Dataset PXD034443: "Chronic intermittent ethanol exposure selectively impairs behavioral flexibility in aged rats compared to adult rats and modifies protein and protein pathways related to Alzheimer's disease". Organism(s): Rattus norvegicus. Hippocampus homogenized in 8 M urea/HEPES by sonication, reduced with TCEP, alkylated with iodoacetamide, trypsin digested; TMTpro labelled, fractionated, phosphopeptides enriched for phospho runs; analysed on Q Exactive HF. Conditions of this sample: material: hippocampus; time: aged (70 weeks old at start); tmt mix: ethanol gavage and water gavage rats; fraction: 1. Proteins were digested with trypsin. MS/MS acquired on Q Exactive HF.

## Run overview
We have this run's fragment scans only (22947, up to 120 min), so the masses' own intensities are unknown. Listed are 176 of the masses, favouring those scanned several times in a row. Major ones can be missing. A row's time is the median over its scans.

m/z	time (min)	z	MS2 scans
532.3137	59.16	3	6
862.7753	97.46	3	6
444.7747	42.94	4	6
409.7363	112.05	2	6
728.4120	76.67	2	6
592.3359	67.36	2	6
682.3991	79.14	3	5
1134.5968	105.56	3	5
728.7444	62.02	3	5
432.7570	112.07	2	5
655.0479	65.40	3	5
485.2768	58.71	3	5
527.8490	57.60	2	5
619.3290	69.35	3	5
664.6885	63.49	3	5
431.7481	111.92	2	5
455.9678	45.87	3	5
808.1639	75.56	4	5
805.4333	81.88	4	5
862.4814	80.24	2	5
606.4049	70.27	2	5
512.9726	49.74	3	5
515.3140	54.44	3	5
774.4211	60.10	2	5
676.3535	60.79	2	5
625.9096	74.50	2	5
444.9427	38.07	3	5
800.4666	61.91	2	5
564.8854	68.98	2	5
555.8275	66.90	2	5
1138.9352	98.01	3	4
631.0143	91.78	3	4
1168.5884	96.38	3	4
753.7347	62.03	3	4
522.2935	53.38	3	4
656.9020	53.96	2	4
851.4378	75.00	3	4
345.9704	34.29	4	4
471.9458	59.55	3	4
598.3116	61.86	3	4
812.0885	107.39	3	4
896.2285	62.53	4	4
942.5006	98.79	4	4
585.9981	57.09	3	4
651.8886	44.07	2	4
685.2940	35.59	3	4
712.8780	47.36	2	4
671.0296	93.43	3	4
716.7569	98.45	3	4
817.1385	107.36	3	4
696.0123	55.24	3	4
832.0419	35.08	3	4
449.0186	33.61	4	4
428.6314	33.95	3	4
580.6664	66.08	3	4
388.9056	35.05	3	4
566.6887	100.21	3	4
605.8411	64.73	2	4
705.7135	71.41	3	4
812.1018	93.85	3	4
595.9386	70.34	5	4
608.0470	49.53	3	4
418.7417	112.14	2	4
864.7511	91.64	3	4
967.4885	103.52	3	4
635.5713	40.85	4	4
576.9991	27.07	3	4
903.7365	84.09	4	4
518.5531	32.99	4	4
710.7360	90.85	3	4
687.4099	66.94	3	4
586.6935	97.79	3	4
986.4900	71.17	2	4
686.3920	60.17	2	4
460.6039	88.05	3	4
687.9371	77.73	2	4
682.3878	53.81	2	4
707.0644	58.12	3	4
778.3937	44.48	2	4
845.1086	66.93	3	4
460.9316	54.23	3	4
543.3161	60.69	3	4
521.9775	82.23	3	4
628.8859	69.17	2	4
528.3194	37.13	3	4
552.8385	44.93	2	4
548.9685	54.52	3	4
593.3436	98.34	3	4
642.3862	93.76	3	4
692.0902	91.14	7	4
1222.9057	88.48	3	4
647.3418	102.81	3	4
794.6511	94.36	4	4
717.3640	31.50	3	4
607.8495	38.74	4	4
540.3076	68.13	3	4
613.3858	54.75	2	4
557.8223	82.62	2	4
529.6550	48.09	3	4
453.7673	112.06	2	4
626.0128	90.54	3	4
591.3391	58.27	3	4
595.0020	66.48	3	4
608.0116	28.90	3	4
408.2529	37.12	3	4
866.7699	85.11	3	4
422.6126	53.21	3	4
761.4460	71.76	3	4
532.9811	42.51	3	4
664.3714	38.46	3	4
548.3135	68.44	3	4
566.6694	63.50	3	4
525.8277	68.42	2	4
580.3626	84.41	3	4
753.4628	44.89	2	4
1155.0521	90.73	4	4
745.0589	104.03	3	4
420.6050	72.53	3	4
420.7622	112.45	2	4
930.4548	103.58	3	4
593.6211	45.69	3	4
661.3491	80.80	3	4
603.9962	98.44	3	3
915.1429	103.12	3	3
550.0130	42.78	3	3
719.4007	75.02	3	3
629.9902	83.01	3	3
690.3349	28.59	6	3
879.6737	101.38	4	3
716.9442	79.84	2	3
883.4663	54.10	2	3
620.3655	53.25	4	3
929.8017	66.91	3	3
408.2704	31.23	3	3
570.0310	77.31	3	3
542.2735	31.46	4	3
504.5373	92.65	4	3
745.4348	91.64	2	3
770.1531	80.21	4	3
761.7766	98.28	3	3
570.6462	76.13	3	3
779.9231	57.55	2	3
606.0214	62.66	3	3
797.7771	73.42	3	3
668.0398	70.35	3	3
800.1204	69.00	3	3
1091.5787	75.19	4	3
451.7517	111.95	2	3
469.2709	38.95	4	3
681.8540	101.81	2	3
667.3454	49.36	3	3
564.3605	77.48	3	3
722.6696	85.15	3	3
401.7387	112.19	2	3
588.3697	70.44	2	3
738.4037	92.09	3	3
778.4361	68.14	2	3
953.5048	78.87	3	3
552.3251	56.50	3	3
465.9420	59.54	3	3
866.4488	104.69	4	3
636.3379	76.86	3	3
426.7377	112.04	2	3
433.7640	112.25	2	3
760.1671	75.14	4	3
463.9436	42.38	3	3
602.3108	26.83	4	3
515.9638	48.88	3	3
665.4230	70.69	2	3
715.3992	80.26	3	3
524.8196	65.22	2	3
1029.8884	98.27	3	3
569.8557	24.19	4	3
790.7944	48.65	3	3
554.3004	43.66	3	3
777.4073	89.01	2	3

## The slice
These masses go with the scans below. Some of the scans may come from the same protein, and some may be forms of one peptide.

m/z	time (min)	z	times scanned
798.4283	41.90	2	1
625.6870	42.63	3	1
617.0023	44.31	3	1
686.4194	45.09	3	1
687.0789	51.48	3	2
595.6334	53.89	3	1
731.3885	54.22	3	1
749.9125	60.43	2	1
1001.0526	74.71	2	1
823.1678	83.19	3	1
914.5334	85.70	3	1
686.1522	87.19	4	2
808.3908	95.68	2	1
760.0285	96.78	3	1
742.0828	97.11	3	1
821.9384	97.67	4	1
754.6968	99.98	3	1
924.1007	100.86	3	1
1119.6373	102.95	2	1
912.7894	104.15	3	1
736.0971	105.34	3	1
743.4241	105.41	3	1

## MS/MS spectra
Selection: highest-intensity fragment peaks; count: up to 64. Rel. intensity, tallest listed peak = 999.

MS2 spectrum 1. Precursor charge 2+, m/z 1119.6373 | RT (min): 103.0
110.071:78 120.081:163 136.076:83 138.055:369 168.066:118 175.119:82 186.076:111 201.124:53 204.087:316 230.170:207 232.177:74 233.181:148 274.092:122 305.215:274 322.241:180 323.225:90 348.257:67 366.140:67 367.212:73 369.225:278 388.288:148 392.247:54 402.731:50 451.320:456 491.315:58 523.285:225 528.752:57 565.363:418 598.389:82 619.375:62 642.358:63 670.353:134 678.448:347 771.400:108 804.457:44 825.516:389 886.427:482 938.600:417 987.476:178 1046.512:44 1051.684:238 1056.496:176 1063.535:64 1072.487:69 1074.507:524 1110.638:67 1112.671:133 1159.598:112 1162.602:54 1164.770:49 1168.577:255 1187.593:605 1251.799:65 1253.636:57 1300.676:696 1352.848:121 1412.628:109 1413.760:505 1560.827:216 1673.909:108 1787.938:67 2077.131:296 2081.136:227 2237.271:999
Annotated peaks: 451.320 is y1, 565.363 is y2, 678.448 is y3, 825.516 is y4, 938.600 is y5, 1051.684 is y6, 1164.770 is y7, 1251.799 is y8, 1352.848 is y9, 523.285 is b1, 670.353 is b2, 771.400 is b3, 886.427 is b4, 987.476 is b5, 1074.507 is b6, 1187.593 is b7, 1300.676 is b8, 1413.760 is b9, 1560.827 is b10, 1673.909 is b11, 1056.496 is b6-H2O, 642.358 is a2, 1046.512 is a6, 1159.598 is a7, 1110.638 is p-H2O++, 201.124 is internal-SI, 120.081 is imm. F, 305.215 is whole tag
Suggested sequence: (tmtpro)-W(diox)FTDTSIILFLNK(tmtpro), probability 0.90

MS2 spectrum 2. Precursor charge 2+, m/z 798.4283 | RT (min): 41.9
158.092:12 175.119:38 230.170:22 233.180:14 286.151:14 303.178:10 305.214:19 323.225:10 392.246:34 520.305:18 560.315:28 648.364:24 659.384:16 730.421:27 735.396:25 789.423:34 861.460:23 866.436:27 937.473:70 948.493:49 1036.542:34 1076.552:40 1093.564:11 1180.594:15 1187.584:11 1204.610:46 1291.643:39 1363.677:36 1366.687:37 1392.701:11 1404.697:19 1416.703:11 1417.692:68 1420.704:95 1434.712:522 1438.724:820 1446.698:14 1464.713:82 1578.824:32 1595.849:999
Annotated peaks: 175.119 is y1, 303.178 is y3, 560.315 is y6, 659.384 is y7, 730.421 is y8, 861.460 is y9, 948.493 is y10, 1076.552 is y11, 1204.610 is y12, 392.246 is b1, 520.305 is b2, 648.364 is b3, 735.396 is b4, 866.436 is b5, 937.473 is b6, 1036.542 is b7, 1093.564 is b8, 1180.594 is b9, 158.092 is y1-NH3, 286.151 is y3-NH3, 1187.584 is y12-NH3, 789.423 is p-H2O++, 1595.849 is p, 305.214 is whole tag
Suggested sequence: (tmtpro)-SQQSMAVGSLGAR, probability 0.99

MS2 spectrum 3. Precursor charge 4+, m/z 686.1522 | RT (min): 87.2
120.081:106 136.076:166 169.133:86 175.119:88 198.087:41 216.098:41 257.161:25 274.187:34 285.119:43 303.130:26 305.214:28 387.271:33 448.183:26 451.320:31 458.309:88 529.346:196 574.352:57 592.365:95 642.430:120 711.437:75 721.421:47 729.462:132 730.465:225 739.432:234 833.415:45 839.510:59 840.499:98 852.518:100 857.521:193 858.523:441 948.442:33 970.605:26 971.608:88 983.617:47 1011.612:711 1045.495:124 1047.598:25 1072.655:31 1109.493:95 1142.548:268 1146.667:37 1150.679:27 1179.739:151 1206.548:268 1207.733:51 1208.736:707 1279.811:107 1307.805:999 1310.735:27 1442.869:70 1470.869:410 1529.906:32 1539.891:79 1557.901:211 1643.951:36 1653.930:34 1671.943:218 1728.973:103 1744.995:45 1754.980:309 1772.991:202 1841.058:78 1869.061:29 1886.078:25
Annotated peaks: 175.119 is y1, 274.187 is y2, 387.271 is y3, 458.309 is y4, 529.346 is y5, 642.430 is y6, 729.462 is y7, 857.521 is y8, 970.605 is y9, 1011.612 is b3, 1207.733 is b5, 257.161 is y2-NH3, 839.510 is y8-H2O, 840.499 is y8-NH3, 983.617 is a3, 1179.739 is a5, 285.119 is internal-SNT-H2O, 303.130 is internal-SNT, 136.076 is imm. Y, 305.214 is whole tag
Suggested sequence: (tmtpro)-Q(-nh3)YK(tmtpro)PVVYSNTIQSLAAIVR, probability 0.70; alternatively another sequence or form, probability 0.30

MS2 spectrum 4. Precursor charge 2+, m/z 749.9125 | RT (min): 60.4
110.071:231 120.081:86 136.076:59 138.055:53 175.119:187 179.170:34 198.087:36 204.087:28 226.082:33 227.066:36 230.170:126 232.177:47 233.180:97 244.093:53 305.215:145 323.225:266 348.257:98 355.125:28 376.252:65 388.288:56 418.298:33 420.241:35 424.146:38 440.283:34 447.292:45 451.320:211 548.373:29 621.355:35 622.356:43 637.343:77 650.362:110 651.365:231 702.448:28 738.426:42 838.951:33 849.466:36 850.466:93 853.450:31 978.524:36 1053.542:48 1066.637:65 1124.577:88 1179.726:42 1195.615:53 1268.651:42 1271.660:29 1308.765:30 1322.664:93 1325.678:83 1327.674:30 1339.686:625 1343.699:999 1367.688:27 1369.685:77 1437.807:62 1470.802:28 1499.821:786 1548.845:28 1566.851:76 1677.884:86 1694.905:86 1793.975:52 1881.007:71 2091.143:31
Annotated peaks: 175.119 is y1, 650.362 is y5, 376.252 is b1, 447.292 is b2, 621.355 is b4, 849.466 is b6, 1124.577 is b8, 348.257 is a1, 120.081 is imm. F, 305.215 is whole tag
Suggested sequence: (tmtpro)-AASSIDQFSIR, probability 0.90

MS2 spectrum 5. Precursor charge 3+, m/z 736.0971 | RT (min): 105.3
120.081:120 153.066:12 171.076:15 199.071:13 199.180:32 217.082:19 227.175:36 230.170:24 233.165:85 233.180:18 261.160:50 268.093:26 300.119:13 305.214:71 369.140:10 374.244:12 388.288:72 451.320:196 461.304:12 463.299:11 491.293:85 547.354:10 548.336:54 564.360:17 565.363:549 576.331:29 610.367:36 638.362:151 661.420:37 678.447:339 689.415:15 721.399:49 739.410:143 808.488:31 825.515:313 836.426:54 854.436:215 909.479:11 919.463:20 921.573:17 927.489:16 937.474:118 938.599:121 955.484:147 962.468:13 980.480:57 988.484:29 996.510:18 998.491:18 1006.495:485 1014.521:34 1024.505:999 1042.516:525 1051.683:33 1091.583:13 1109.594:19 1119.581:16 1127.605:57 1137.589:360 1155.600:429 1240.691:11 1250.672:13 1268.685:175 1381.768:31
Relative to scan 1, this peptide measures about 31.99 Da lighter. The peaks in common include scan 1's y1, y2, y3, y4, y5 and y6. Moved by the same mass: scan 1's b1 to 491.293, b2 to 638.362, b3 to 739.410, b4 to 854.436, b5 to 955.484.
Annotated peaks: 451.320 is y1, 565.363 is y2, 678.447 is y3, 825.515 is y4, 938.599 is y5, 1051.683 is y6, 491.293 is b1, 638.362 is b2, 739.410 is b3, 854.436 is b4, 955.484 is b5, 1042.516 is b6, 1155.600 is b7, 1268.685 is b8, 1381.768 is b9, 547.354 is y2-H2O, 548.336 is y2-NH3, 661.420 is y3-NH3, 808.488 is y4-NH3, 921.573 is y5-NH3, 721.399 is b3-H2O, 836.426 is b4-H2O, 937.474 is b5-H2O, 1024.505 is b6-H2O, 1137.589 is b7-H2O, 1250.672 is b8-H2O, 463.299 is a1, 610.367 is a2, 927.489 is a5, 1014.521 is a6, 1127.605 is a7, 1240.691 is a8, 199.071 is internal-TD-H2O, 199.180 is internal-II-CO, 217.082 is internal-TD, 227.175 is internal-II, 233.165 is internal-LF-CO, 261.160 is internal-LF, 374.244 is internal-ILF, 120.081 is imm. F, 305.214 is whole tag
Suggested sequence: (tmtpro)-WFTDTSIILFLNK(tmtpro), probability 0.99

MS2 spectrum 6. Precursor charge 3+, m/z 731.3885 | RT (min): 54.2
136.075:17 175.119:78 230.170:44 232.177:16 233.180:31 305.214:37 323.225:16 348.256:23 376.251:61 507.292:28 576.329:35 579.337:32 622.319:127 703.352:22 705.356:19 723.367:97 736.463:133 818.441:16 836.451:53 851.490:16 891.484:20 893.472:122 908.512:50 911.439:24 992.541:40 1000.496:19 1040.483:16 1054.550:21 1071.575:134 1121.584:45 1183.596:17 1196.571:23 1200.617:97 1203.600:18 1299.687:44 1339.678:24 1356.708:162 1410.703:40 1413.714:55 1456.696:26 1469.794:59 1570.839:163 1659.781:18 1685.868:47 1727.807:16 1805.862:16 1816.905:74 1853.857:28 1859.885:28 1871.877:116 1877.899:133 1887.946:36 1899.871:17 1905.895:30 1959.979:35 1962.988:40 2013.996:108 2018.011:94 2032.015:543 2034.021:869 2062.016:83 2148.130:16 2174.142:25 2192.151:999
Annotated peaks: 175.119 is y1, 736.463 is y3, 851.490 is y4, 908.512 is y5, 1071.575 is y6, 1200.617 is y7, 1299.687 is y8, 1356.708 is y9, 1469.794 is y10, 1570.839 is y11, 1685.868 is y12, 1816.905 is y13, 376.251 is b1, 507.292 is b2, 622.319 is b3, 723.367 is b4, 836.451 is b5, 893.472 is b6, 992.541 is b7, 1121.584 is b8, 1456.696 is b11, 891.484 is y5-NH3, 1054.550 is y6-NH3, 1183.596 is y7-NH3, 1339.678 is y9-NH3, 705.356 is b4-H2O, 818.441 is b5-H2O, 348.256 is a1, 2192.151 is p, 136.075 is imm. Y, 305.214 is whole tag
Suggested sequence: (tmtpro)-AMDTLGVEYGDK(tmtpro)ER, probability 0.99

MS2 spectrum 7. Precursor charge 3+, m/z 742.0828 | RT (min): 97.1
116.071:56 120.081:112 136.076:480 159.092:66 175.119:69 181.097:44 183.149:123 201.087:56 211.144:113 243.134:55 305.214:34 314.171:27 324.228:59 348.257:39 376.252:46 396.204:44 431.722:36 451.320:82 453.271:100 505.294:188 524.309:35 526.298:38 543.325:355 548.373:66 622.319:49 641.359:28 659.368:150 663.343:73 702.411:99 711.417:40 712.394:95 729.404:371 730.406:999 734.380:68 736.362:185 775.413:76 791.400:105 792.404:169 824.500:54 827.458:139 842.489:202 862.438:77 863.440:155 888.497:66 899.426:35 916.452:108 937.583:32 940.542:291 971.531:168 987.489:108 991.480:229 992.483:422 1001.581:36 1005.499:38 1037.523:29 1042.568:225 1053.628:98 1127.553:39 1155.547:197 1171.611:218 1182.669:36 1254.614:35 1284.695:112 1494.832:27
Annotated peaks: 175.119 is y1, 543.325 is y5, 729.404 is y6, 842.489 is y7, 971.531 is y8, 1042.568 is y9, 1171.611 is y10, 1284.695 is y11, 1494.832 is y13, 376.252 is b1, 505.294 is b2, 659.368 is b4, 730.406 is b5, 827.458 is b6, 940.542 is b7, 1053.628 is b8, 1182.669 is b9, 526.298 is y5-NH3, 641.359 is b4-H2O, 712.394 is b5-H2O, 348.257 is a1, 702.411 is a5, 183.149 is internal-PL-CO, 201.087 is internal-EA, 211.144 is internal-PL, 243.134 is internal-LE, 314.171 is internal-LEA, 324.228 is internal-PLL, 453.271 is internal-PLLE, 524.309 is internal-PLLEA, 159.092 is imm. W, 305.214 is whole tag
Suggested sequence: (tmtpro)-AEPGAPLLEAELWPSLAR, probability 0.99

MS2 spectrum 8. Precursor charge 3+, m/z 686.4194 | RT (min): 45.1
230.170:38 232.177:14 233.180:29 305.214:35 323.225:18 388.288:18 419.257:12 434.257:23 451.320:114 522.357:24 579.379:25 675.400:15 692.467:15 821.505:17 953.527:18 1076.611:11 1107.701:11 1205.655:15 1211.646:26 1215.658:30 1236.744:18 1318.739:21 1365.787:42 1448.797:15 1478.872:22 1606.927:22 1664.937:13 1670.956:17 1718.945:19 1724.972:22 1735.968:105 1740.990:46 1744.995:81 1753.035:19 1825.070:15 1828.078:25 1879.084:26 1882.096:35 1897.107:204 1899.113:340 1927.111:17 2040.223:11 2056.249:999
Annotated peaks: 451.320 is y1, 579.379 is y2, 692.467 is y3, 821.505 is y4, 434.257 is b1, 675.400 is b3, 1107.701 is b4, 1236.744 is b5, 1365.787 is b6, 1478.872 is b7, 1606.927 is b8, 305.214 is whole tag
Suggested sequence: (tmtpro)-ELQK(tmtpro)EEIQK(tmtpro), probability 0.90

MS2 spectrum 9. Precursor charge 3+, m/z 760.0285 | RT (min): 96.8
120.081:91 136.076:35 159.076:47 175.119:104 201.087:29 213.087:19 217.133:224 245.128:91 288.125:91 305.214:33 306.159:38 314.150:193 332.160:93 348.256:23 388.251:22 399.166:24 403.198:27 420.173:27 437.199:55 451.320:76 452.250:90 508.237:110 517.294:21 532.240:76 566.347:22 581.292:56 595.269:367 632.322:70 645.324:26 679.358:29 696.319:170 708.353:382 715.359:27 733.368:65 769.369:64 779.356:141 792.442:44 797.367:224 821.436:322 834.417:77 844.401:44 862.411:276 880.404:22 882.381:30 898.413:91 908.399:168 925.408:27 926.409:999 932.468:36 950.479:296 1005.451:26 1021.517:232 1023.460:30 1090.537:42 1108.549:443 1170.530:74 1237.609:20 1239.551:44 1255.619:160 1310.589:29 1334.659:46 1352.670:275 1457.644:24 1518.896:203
Annotated peaks: 175.119 is y1, 306.159 is y2, 437.199 is y3, 508.237 is y4, 595.269 is y5, 708.353 is y6, 821.436 is y7, 950.479 is y8, 1021.517 is y9, 1108.549 is y10, 1255.619 is y11, 1352.670 is y12, 452.250 is b1, 581.292 is b2, 696.319 is b3, 797.367 is b4, 926.409 is b5, 1023.460 is b6, 1170.530 is b7, 1457.644 is b10, 420.173 is y3-NH3, 932.468 is y8-H2O, 1090.537 is y10-H2O, 1237.609 is y11-H2O, 1334.659 is y12-H2O, 517.294 is b2-CH4SO, 632.322 is b3-CH4SO, 733.368 is b4-CH4SO, 779.356 is b4-H2O, 862.411 is b5-CH4SO, 908.399 is b5-H2O, 1005.451 is b6-H2O, 1239.551 is b8-H2O, 1310.589 is b9-H2O, 769.369 is a4, 898.413 is a5, 159.076 is internal-SA, 201.087 is internal-AE, 217.133 is internal-PF-CO, 245.128 is internal-PF, 314.150 is internal-PFS-H2O, 332.160 is internal-PFS, 403.198 is internal-PFSA, 532.240 is internal-PFSAE, 645.324 is internal-PFSAEL, 120.081 is imm. F, 305.214 is whole tag
Suggested sequence: (tmtpro)-M(ox)EDTEPFSAELLSAMMR, probability 0.99

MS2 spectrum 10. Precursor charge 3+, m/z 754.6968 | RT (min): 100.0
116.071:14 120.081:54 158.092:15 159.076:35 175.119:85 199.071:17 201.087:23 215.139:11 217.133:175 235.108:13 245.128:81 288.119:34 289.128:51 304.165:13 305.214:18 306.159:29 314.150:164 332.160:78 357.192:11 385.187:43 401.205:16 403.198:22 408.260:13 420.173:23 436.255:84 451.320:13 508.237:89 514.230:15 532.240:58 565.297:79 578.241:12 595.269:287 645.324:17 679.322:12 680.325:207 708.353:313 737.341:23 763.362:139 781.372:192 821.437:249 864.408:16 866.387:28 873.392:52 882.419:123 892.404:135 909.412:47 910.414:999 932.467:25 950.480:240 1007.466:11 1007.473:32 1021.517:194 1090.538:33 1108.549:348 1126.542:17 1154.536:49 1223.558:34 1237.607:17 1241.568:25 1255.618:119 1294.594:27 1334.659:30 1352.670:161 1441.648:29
Compared with scan 9, this peptide measures about 16.00 Da lighter. Shared peaks include that scan's y5, y6, y7, y8, y9, y10, y11 and y12. Moved by the same mass: scan 9's b1 to 436.255, b2 to 565.297, b3 to 680.325, b4 to 781.372, b5 to 910.414.
Annotated peaks: 175.119 is y1, 306.159 is y2, 508.237 is y4, 595.269 is y5, 708.353 is y6, 821.437 is y7, 950.480 is y8, 1021.517 is y9, 1108.549 is y10, 1255.618 is y11, 1352.670 is y12, 436.255 is b1, 565.297 is b2, 680.325 is b3, 781.372 is b4, 910.414 is b5, 1007.466 is b6, 1154.536 is b7, 1241.568 is b8, 1441.648 is b10, 158.092 is y1-NH3, 420.173 is y3-NH3, 578.241 is y5-NH3, 932.467 is y8-H2O, 1090.538 is y10-H2O, 1237.607 is y11-H2O, 1334.659 is y12-H2O, 763.362 is b4-H2O, 892.404 is b5-H2O, 1223.558 is b8-H2O, 1294.594 is b9-H2O, 408.260 is a1, 882.419 is a5, 1126.542 is a7, 159.076 is internal-SA, 201.087 is internal-AE, 217.133 is internal-PF-CO, 235.108 is internal-FS, 245.128 is internal-PF, 288.119 is internal-SAE, 314.150 is internal-PFS-H2O, 332.160 is internal-PFS, 401.205 is internal-SAEL, 403.198 is internal-PFSA, 532.240 is internal-PFSAE, 645.324 is internal-PFSAEL, 120.081 is imm. F, 305.214 is whole tag
Suggested sequence: (tmtpro)-MEDTEPFSAELLSAMMR, probability 0.99

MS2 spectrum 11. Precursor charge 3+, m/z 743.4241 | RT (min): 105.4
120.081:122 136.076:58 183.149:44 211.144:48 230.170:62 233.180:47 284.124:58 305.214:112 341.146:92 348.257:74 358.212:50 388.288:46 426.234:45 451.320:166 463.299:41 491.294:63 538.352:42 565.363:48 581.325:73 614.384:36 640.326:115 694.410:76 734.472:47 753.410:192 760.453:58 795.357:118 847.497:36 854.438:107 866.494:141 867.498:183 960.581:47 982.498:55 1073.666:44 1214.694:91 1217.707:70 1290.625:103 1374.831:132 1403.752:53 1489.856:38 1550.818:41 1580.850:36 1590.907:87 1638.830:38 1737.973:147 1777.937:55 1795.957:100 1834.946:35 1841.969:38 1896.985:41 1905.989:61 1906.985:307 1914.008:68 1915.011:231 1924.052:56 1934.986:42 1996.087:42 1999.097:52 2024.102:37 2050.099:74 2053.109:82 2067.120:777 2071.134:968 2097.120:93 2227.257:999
Annotated peaks: -
Suggested sequence: none found

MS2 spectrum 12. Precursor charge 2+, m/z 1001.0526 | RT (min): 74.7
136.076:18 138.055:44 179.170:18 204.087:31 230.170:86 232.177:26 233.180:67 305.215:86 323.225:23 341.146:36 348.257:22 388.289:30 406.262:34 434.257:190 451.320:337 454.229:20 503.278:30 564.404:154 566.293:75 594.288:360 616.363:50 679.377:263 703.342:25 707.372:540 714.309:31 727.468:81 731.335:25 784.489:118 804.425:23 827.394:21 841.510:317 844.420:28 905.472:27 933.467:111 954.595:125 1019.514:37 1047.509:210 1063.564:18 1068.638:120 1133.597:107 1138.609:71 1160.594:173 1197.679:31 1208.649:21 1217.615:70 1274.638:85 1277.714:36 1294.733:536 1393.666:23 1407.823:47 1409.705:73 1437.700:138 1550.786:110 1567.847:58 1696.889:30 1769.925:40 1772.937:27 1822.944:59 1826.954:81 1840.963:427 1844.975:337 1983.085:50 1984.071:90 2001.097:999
Annotated peaks: 451.320 is y1, 564.404 is y2, 727.468 is y3, 784.489 is y4, 841.510 is y5, 954.595 is y6, 1068.638 is y7, 1197.679 is y8, 1294.733 is y9, 1407.823 is y10, 1567.847 is y11, 434.257 is b1, 594.288 is b2, 707.372 is b3, 804.425 is b4, 933.467 is b5, 1047.509 is b6, 1160.594 is b7, 1217.615 is b8, 1274.638 is b9, 1437.700 is b10, 1550.786 is b11, 1277.714 is y9-NH3, 406.262 is a1, 566.293 is a2, 679.377 is a3, 905.472 is a5, 1019.514 is a6, 1409.705 is a10, 2001.097 is p, 341.146 is internal-PEN, 454.229 is internal-LPEN, 136.076 is imm. Y, 305.215 is whole tag
Suggested sequence: (tmtpro)-EC(cam)LPENLGGYIK(tmtpro), probability 0.99

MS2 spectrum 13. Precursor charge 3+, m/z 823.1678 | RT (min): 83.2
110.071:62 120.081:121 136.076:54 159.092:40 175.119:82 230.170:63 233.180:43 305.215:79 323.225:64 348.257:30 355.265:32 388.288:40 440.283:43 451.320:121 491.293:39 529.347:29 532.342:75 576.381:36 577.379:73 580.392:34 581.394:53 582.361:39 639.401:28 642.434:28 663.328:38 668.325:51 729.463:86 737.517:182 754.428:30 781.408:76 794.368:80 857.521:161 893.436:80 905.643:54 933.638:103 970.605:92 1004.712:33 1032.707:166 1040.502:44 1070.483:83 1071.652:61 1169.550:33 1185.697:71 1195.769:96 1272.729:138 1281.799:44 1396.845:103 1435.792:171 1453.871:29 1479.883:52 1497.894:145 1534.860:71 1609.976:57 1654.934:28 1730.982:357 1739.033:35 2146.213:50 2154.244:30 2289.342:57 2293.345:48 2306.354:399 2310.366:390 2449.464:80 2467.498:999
Annotated peaks: 175.119 is y1, 529.347 is y5, 642.434 is y6, 729.463 is y7, 857.521 is y8, 970.605 is y9, 1071.652 is y10, 1185.697 is y11, 1272.729 is y12, 1435.792 is y13, 1534.860 is y14, 1730.982 is y16, 737.517 is b1, 933.638 is b3, 1032.707 is b4, 1195.769 is b5, 1396.845 is b7, 1497.894 is b8, 1739.033 is b10, 1479.883 is b8-H2O, 905.643 is a3, 1004.712 is a4, 2467.498 is p, 136.076 is imm. Y, 305.215 is whole tag
Suggested sequence: (tmtpro)-K(tmtpro)PVVYSNTIQSLAAIVR, probability 0.99

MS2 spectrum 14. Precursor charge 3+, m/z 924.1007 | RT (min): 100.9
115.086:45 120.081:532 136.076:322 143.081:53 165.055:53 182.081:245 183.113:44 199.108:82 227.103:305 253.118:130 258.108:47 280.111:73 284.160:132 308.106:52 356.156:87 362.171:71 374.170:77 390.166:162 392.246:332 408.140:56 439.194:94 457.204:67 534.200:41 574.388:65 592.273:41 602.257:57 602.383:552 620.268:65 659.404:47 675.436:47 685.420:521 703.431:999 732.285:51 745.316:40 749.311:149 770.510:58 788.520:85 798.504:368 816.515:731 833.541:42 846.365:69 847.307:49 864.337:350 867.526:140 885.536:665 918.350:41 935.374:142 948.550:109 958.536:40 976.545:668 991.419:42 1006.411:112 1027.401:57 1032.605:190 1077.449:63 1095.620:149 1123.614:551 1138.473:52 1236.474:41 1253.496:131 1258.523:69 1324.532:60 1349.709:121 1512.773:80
Annotated peaks: 182.081 is y1, 253.118 is y2, 1258.523 is y12, 392.246 is b1, 602.383 is b3, 703.431 is b4, 816.515 is b5, 976.545 is b6, 1123.614 is b7, 1349.709 is b9, 1512.773 is b10, 685.420 is b4-H2O, 798.504 is b5-H2O, 958.536 is b6-H2O, 574.388 is a3, 675.436 is a4, 788.520 is a5, 948.550 is a6, 1095.620 is a7, 115.086 is internal-AA-CO, 143.081 is internal-AA, 199.108 is internal-PE-CO, 227.103 is internal-PE, 258.108 is internal-DAA, 280.111 is internal-C(cam)F-CO, 308.106 is internal-C(cam)F, 356.156 is internal-PGSN, 374.170 is internal-FPE, 390.166 is internal-PEY, 408.140 is internal-YED, 457.204 is internal-PGSNT, 534.200 is internal-C(cam)FPE, 620.268 is internal-PGSNTY, 120.081 is imm. F, 136.076 is imm. Y
Suggested sequence: (tmtpro)-SPLTIC(cam)FPEYPGSNTYEDAAAY, probability 0.90

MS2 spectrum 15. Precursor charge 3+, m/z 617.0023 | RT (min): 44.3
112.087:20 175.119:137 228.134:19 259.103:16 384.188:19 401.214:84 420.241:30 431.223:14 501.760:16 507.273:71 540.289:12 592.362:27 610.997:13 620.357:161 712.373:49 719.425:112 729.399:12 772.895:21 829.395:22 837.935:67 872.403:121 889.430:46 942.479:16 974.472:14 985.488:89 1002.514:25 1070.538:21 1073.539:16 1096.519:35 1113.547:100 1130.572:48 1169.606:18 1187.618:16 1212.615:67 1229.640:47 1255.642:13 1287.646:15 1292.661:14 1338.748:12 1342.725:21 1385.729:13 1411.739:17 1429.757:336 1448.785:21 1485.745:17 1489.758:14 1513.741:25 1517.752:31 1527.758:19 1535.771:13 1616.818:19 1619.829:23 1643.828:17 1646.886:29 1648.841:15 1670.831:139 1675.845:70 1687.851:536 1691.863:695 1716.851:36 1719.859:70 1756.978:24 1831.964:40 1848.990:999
Annotated peaks: 175.119 is y1, 401.214 is y3, 729.399 is y6, 889.430 is y7, 1002.514 is y8, 501.760 is y8++, 1130.572 is y9, 1229.640 is y10, 1342.725 is y11, 1429.757 is y12, 420.241 is b1, 507.273 is b2, 620.357 is b3, 719.425 is b4, 1448.785 is b10, 837.935 is b12++, 384.188 is y3-NH3, 540.289 is y4-NH3, 712.373 is y6-NH3, 872.403 is y7-NH3, 985.488 is y8-NH3, 1113.547 is y9-NH3, 1212.615 is y10-NH3, 1411.739 is y12-H2O, 592.362 is a3, 610.997 is p-H2O+++, 1848.990 is p, 112.087 is imm. R-NH3
Suggested sequence: (tmtpro)-DSIVQLC(cam)TARPER, probability 0.99

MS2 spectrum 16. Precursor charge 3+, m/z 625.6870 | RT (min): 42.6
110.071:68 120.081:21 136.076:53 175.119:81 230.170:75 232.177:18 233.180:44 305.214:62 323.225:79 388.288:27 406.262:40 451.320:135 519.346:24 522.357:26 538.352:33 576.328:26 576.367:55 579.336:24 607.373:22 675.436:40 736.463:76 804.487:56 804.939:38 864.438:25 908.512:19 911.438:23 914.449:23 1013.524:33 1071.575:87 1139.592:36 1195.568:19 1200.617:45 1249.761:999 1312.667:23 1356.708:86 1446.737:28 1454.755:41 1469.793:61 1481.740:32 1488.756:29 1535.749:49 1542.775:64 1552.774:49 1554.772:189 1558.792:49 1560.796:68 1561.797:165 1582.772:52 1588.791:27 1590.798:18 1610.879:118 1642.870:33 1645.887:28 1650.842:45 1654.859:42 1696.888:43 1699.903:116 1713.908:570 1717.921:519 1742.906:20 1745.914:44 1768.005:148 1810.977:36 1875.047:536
Compared with scan 6, the neutral mass is about 317.10 Da lighter. The peaks in common include scan 6's y1, y3, y5, y6, y7, y9 and y10. Shifted by that mass: that scan's b4 to 406.262 (b1 here), b5 to 519.346 (b2 here), b6 to 576.367 (b3 here), b7 to 675.436 (b4 here), b11 to 1139.592 (b8 here).
Annotated peaks: 175.119 is y1, 736.463 is y3, 908.512 is y5, 1071.575 is y6, 1200.617 is y7, 1356.708 is y9, 1469.793 is y10, 406.262 is b1, 519.346 is b2, 576.367 is b3, 675.436 is b4, 1139.592 is b8, 1875.047 is p, 136.076 is imm. Y, 305.214 is whole tag
Suggested sequence: (tmtpro)-TLGVEYGDK(tmtpro)ER, probability 0.90

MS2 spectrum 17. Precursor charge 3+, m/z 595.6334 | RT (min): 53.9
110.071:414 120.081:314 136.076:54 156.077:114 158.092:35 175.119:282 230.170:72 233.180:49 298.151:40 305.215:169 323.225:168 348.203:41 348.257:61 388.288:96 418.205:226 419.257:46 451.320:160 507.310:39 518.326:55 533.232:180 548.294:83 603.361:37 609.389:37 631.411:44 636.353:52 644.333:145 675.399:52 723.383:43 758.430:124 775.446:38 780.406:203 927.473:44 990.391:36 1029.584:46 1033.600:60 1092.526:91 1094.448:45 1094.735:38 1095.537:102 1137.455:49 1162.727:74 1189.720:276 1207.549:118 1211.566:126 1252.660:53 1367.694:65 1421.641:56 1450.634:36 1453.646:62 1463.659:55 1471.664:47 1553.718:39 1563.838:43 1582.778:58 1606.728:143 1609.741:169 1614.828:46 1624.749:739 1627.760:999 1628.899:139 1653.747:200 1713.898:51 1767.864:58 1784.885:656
Annotated peaks: 175.119 is y1, 418.205 is y3, 533.232 is y4, 419.257 is b1, 518.326 is b2, 631.411 is b3, 1252.660 is b8, 1367.694 is b9, 158.092 is y1-NH3, 990.391 is y8-NH3, 1137.455 is y9-NH3, 1784.885 is p, 110.071 is imm. H, 120.081 is imm. F, 305.215 is whole tag
Suggested sequence: (tmtpro)-NVLFSHLDDNER with a sodium ion in place of a proton (+21.982 Da); the site is not settled, probability 0.90

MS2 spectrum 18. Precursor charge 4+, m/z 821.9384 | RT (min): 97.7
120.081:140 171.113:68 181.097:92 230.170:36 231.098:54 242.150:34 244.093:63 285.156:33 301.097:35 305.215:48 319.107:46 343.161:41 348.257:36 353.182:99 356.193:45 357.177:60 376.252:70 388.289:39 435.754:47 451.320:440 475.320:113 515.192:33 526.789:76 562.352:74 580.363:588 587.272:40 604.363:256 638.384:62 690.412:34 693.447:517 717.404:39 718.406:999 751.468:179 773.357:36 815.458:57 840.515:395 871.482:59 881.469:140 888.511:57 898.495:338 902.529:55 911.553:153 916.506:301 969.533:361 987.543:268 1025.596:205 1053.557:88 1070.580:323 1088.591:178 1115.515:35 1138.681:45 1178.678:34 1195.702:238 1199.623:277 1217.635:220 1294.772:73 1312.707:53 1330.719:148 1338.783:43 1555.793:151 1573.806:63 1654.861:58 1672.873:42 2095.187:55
Annotated peaks: 451.320 is y1, 580.363 is y2, 693.447 is y3, 840.515 is y4, 911.553 is y5, 1025.596 is y6, 1138.681 is y7, 1195.702 is y8, 1294.772 is y9, 376.252 is b1, 475.320 is b2, 604.363 is b3, 718.406 is b4, 815.458 is b5, 916.506 is b6, 987.543 is b7, 1088.591 is b8, 1217.635 is b9, 1330.719 is b10, 1573.806 is b12, 1672.873 is b13, 562.352 is y2-H2O, 1178.678 is y8-NH3, 898.495 is b6-H2O, 969.533 is b7-H2O, 1070.580 is b8-H2O, 1199.623 is b9-H2O, 1312.707 is b10-H2O, 1555.793 is b12-H2O, 1654.861 is b13-H2O, 348.257 is a1, 690.412 is a4, 888.511 is a6, 171.113 is internal-AV, 231.098 is internal-TE, 242.150 is internal-IQ, 244.093 is internal-EN, 285.156 is internal-GLN, 301.097 is internal-C(cam)SA-H2O, 319.107 is internal-C(cam)SA, 343.161 is internal-VEN, 356.193 is internal-GLNA, 357.177 is internal-IQD, 120.081 is imm. F, 305.215 is whole tag
Suggested sequence: (tmtpro)-AVENPTATEIQDVC(cam)SAVGLNAFLEK(tmtpro), probability 0.99

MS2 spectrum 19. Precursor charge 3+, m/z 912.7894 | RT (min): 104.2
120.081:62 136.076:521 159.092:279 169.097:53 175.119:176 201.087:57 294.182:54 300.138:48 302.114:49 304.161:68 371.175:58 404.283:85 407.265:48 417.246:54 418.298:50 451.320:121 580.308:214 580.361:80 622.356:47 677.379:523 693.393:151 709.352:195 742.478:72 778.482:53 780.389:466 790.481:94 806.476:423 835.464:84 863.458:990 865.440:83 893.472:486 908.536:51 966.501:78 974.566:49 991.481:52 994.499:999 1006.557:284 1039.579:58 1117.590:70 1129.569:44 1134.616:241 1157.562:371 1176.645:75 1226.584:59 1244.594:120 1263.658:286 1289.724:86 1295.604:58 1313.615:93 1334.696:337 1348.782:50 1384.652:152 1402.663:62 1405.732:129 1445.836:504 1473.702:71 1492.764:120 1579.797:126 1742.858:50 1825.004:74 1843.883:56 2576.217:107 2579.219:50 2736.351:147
Annotated peaks: 175.119 is y1, 304.161 is y2, 417.246 is y3, 580.308 is y4, 709.352 is y5, 780.389 is y6, 893.472 is y7, 1006.557 is y8, 1134.616 is y9, 1263.658 is y10, 1334.696 is y11, 1405.732 is y12, 1492.764 is y13, 1579.797 is y14, 1742.858 is y15, 404.283 is b1, 677.379 is b4, 863.458 is b5, 994.499 is b6, 1157.562 is b7, 1244.594 is b8, 1402.663 is b10, 1473.702 is b11, 1843.883 is b14, 1117.590 is y9-NH3, 1226.584 is b8-H2O, 1313.615 is b9-H2O, 1384.652 is b10-H2O, 835.464 is a5, 966.501 is a6, 1129.569 is a7, 2736.351 is p, 201.087 is internal-AE, 136.076 is imm. Y, 159.092 is imm. W
Suggested sequence: (tmtpro)-VGSEWMYSSAAEQLLAEYIER, probability 0.99
Likely also present: (tmtpro)-IGM(ox)AIPAMAIPPVIMNTLEK(tmtpro), charge 3, m/z 912.19; its peaks: 451.320 is y1, 580.361 is y2, 622.356 is b3, 693.393 is b4, 806.476 is b5, 908.536 is y5, 974.566 is b7, 1039.579 is y6, 1176.645 is b9, 1289.724 is b10, 1348.782 is y9, 1445.836 is y10

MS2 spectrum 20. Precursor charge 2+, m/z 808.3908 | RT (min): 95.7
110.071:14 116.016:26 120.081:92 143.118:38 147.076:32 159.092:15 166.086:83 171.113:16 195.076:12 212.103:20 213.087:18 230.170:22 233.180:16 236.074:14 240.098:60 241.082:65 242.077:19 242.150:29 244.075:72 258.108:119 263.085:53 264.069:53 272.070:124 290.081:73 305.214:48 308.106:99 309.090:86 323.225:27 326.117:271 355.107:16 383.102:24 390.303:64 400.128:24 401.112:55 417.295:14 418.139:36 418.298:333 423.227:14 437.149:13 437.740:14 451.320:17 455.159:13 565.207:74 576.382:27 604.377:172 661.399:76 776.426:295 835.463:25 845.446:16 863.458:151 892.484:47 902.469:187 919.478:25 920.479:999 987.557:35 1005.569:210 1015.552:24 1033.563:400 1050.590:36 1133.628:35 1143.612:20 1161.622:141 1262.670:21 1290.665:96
Annotated peaks: 166.086 is y1, 326.117 is y2, 455.159 is y3, 418.298 is b1, 604.377 is b2, 661.399 is b3, 776.426 is b4, 863.458 is b5, 920.479 is b6, 1033.563 is b7, 1161.622 is b8, 1290.665 is b9, 308.106 is y2-H2O, 437.149 is y3-H2O, 565.207 is y4-H2O, 845.446 is b5-H2O, 902.469 is b6-H2O, 1015.552 is b7-H2O, 1143.612 is b8-H2O, 390.303 is a1, 576.382 is a2, 835.463 is a5, 892.484 is a6, 1005.569 is a7, 1133.628 is a8, 1262.670 is a9, 143.118 is internal-GI-CO, 171.113 is internal-GI, 240.098 is internal-QE-H2O, 242.150 is internal-IQ, 258.108 is internal-QE, 272.070 is internal-EC(cam)-H2O, 290.081 is internal-EC(cam), 400.128 is internal-QEC(cam)-H2O, 418.139 is internal-QEC(cam), 120.081 is imm. F, 159.092 is imm. W, 305.214 is whole tag
Suggested sequence: (tmtpro)-LWGDSGIQEC(cam)F, probability 0.99

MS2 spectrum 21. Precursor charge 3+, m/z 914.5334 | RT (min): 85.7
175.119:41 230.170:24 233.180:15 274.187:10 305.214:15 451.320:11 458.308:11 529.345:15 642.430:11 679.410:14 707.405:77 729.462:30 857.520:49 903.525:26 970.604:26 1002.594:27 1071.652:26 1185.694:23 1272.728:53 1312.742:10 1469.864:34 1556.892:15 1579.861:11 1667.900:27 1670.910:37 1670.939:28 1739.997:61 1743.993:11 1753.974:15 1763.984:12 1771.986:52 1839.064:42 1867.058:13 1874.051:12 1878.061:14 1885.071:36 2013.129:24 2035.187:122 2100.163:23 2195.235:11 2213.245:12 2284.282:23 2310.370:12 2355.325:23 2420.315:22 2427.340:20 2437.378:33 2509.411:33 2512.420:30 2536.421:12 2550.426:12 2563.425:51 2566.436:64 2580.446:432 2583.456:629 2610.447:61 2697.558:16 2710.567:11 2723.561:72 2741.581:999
Relative to scan 13, this peptide measures about 274.10 Da heavier. Shared peaks include that scan's y5, y6, y7, y8, y9, y10, y11 and y12. Moved by the same mass: that scan's b5 to 1469.864 (b7 here), b7 to 1670.939 (b9 here), b8 to 1771.986 (b10 here), b10 to 2013.129 (b12 here).
Annotated peaks: 175.119 is y1, 274.187 is y2, 458.308 is y4, 529.345 is y5, 642.430 is y6, 729.462 is y7, 857.520 is y8, 970.604 is y9, 1071.652 is y10, 1185.694 is y11, 1272.728 is y12, 1469.864 is b7, 1556.892 is b8, 1670.939 is b9, 1771.986 is b10, 1885.071 is b11, 2013.129 is b12, 2100.163 is b13, 2213.245 is b14, 2284.282 is b15, 2355.325 is b16, 1753.974 is b10-H2O, 1867.058 is b11-H2O, 2195.235 is b14-H2O, 2550.426 is b18-NH3, 1743.993 is a10, 2741.581 is p, 305.214 is whole tag
Suggested sequence: (tmtpro)-Q(-nh3)YK(tmtpro)PVVYSNTIQSLAAIVR, probability 0.70; alternatively another sequence or form, probability 0.30

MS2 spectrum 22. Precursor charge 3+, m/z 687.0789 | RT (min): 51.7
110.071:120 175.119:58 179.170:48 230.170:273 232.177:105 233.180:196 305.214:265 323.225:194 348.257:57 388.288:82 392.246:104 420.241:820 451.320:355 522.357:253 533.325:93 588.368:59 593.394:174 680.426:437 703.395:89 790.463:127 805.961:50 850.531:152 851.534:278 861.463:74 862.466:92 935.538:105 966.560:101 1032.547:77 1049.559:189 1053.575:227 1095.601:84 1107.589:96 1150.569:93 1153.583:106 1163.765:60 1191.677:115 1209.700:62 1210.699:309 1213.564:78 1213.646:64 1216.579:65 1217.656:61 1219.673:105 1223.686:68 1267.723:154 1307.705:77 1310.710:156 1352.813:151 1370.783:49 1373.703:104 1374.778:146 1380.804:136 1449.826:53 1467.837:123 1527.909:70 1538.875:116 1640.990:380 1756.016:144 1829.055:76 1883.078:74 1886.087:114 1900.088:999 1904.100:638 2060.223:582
Annotated peaks: 451.320 is y1, 522.357 is y2, 593.394 is y3, 680.426 is y4, 850.531 is y6, 420.241 is b1, 533.325 is b2, 1209.700 is b5, 1191.677 is b5-H2O, 392.246 is a1, 790.463 is internal-LK(tmtpro)ED, 305.214 is whole tag
Suggested sequence: (tmtpro)-N(deam)LK(tmtpro)EDGISAAK(tmtpro), probability 0.99

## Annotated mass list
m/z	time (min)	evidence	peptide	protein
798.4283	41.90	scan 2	(tmtpro)-SQQSMAVGSLGAR	Ptpn9
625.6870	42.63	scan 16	(tmtpro)-TLGVEYGDK(tmtpro)ER	Gnao1
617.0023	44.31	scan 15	(tmtpro)-DSIVQLC(cam)TARPER	Prkar1a
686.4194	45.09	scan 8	(tmtpro)-ELQK(tmtpro)EEIQK(tmtpro)	Golga5
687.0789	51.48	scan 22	(tmtpro)-N(deam)LK(tmtpro)EDGISAAK(tmtpro)	Gnao1
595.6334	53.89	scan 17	(tmtpro)-NVLFSHLDDNER and a sodium ion in place of a proton (+21.982 Da), position not fixed by the fragments	Prkar1a (or a close relative)
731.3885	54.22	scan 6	(tmtpro)-AMDTLGVEYGDK(tmtpro)ER	Gnao1
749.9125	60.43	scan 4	(tmtpro)-AASSIDQFSIR	Golga5
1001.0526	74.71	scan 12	(tmtpro)-EC(cam)LPENLGGYIK(tmtpro)	Ptpn9
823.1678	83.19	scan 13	(tmtpro)-K(tmtpro)PVVYSNTIQSLAAIVR	Gnao1
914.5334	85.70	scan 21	(tmtpro)-Q(-nh3)YK(tmtpro)PVVYSNTIQSLAAIVR (uncertain)	Gnao1, if the peptide is right
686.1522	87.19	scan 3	(tmtpro)-Q(-nh3)YK(tmtpro)PVVYSNTIQSLAAIVR (uncertain)	Gnao1, if the peptide is right
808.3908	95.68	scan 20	(tmtpro)-LWGDSGIQEC(cam)F	Gnao1
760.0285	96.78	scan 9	(tmtpro)-M(ox)EDTEPFSAELLSAMMR	Gnao1
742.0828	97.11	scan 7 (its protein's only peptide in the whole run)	(tmtpro)-AEPGAPLLEAELWPSLAR	Pgghg (rests on one peptide)
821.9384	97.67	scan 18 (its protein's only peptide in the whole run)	(tmtpro)-AVENPTATEIQDVC(cam)SAVGLNAFLEK(tmtpro)	Srp19 (rests on one peptide)
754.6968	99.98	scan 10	(tmtpro)-MEDTEPFSAELLSAMMR	Gnao1
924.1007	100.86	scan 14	(tmtpro)-SPLTIC(cam)FPEYPGSNTYEDAAAY	Gnao1
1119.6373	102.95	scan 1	(tmtpro)-W(diox)FTDTSIILFLNK(tmtpro)	a variant or close relative of Gnao1
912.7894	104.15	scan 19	(tmtpro)-VGSEWMYSSAAEQLLAEYIER	Xrn1
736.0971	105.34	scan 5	(tmtpro)-WFTDTSIILFLNK(tmtpro)	a variant or close relative of Gnao1
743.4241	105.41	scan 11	no label	-

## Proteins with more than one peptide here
- Scans 1, 5, 6, 9, 10, 13, 14, 16, 20 and 22: 8 peptides of Guanine nucleotide-binding protein G(o) subunit alpha (Gnao1, P59215) or of its close relatives. Scans 3 and 21 may belong here too.
- Scans 2 and 12: 2 peptides of Tyrosine-protein phosphatase non-receptor type 9 (Ptpn9, Q641Z2). These scans cover residues 229-240 and 489-501 of its 593 residues.
- Scans 4 and 8: 2 peptides of Golgin subfamily A member 5 (Golga5, Q3ZU82). These scans cover residues 473-481 and 673-683 of its 728 residues.
- Scans 15 and 17: 2 peptides of cAMP-dependent protein kinase type I-alpha regulatory subunit (Prkar1a, P09456). These scans cover residues 33-45 and 135-146 of its 381 residues. 1 of the peptides could also come from a close relative.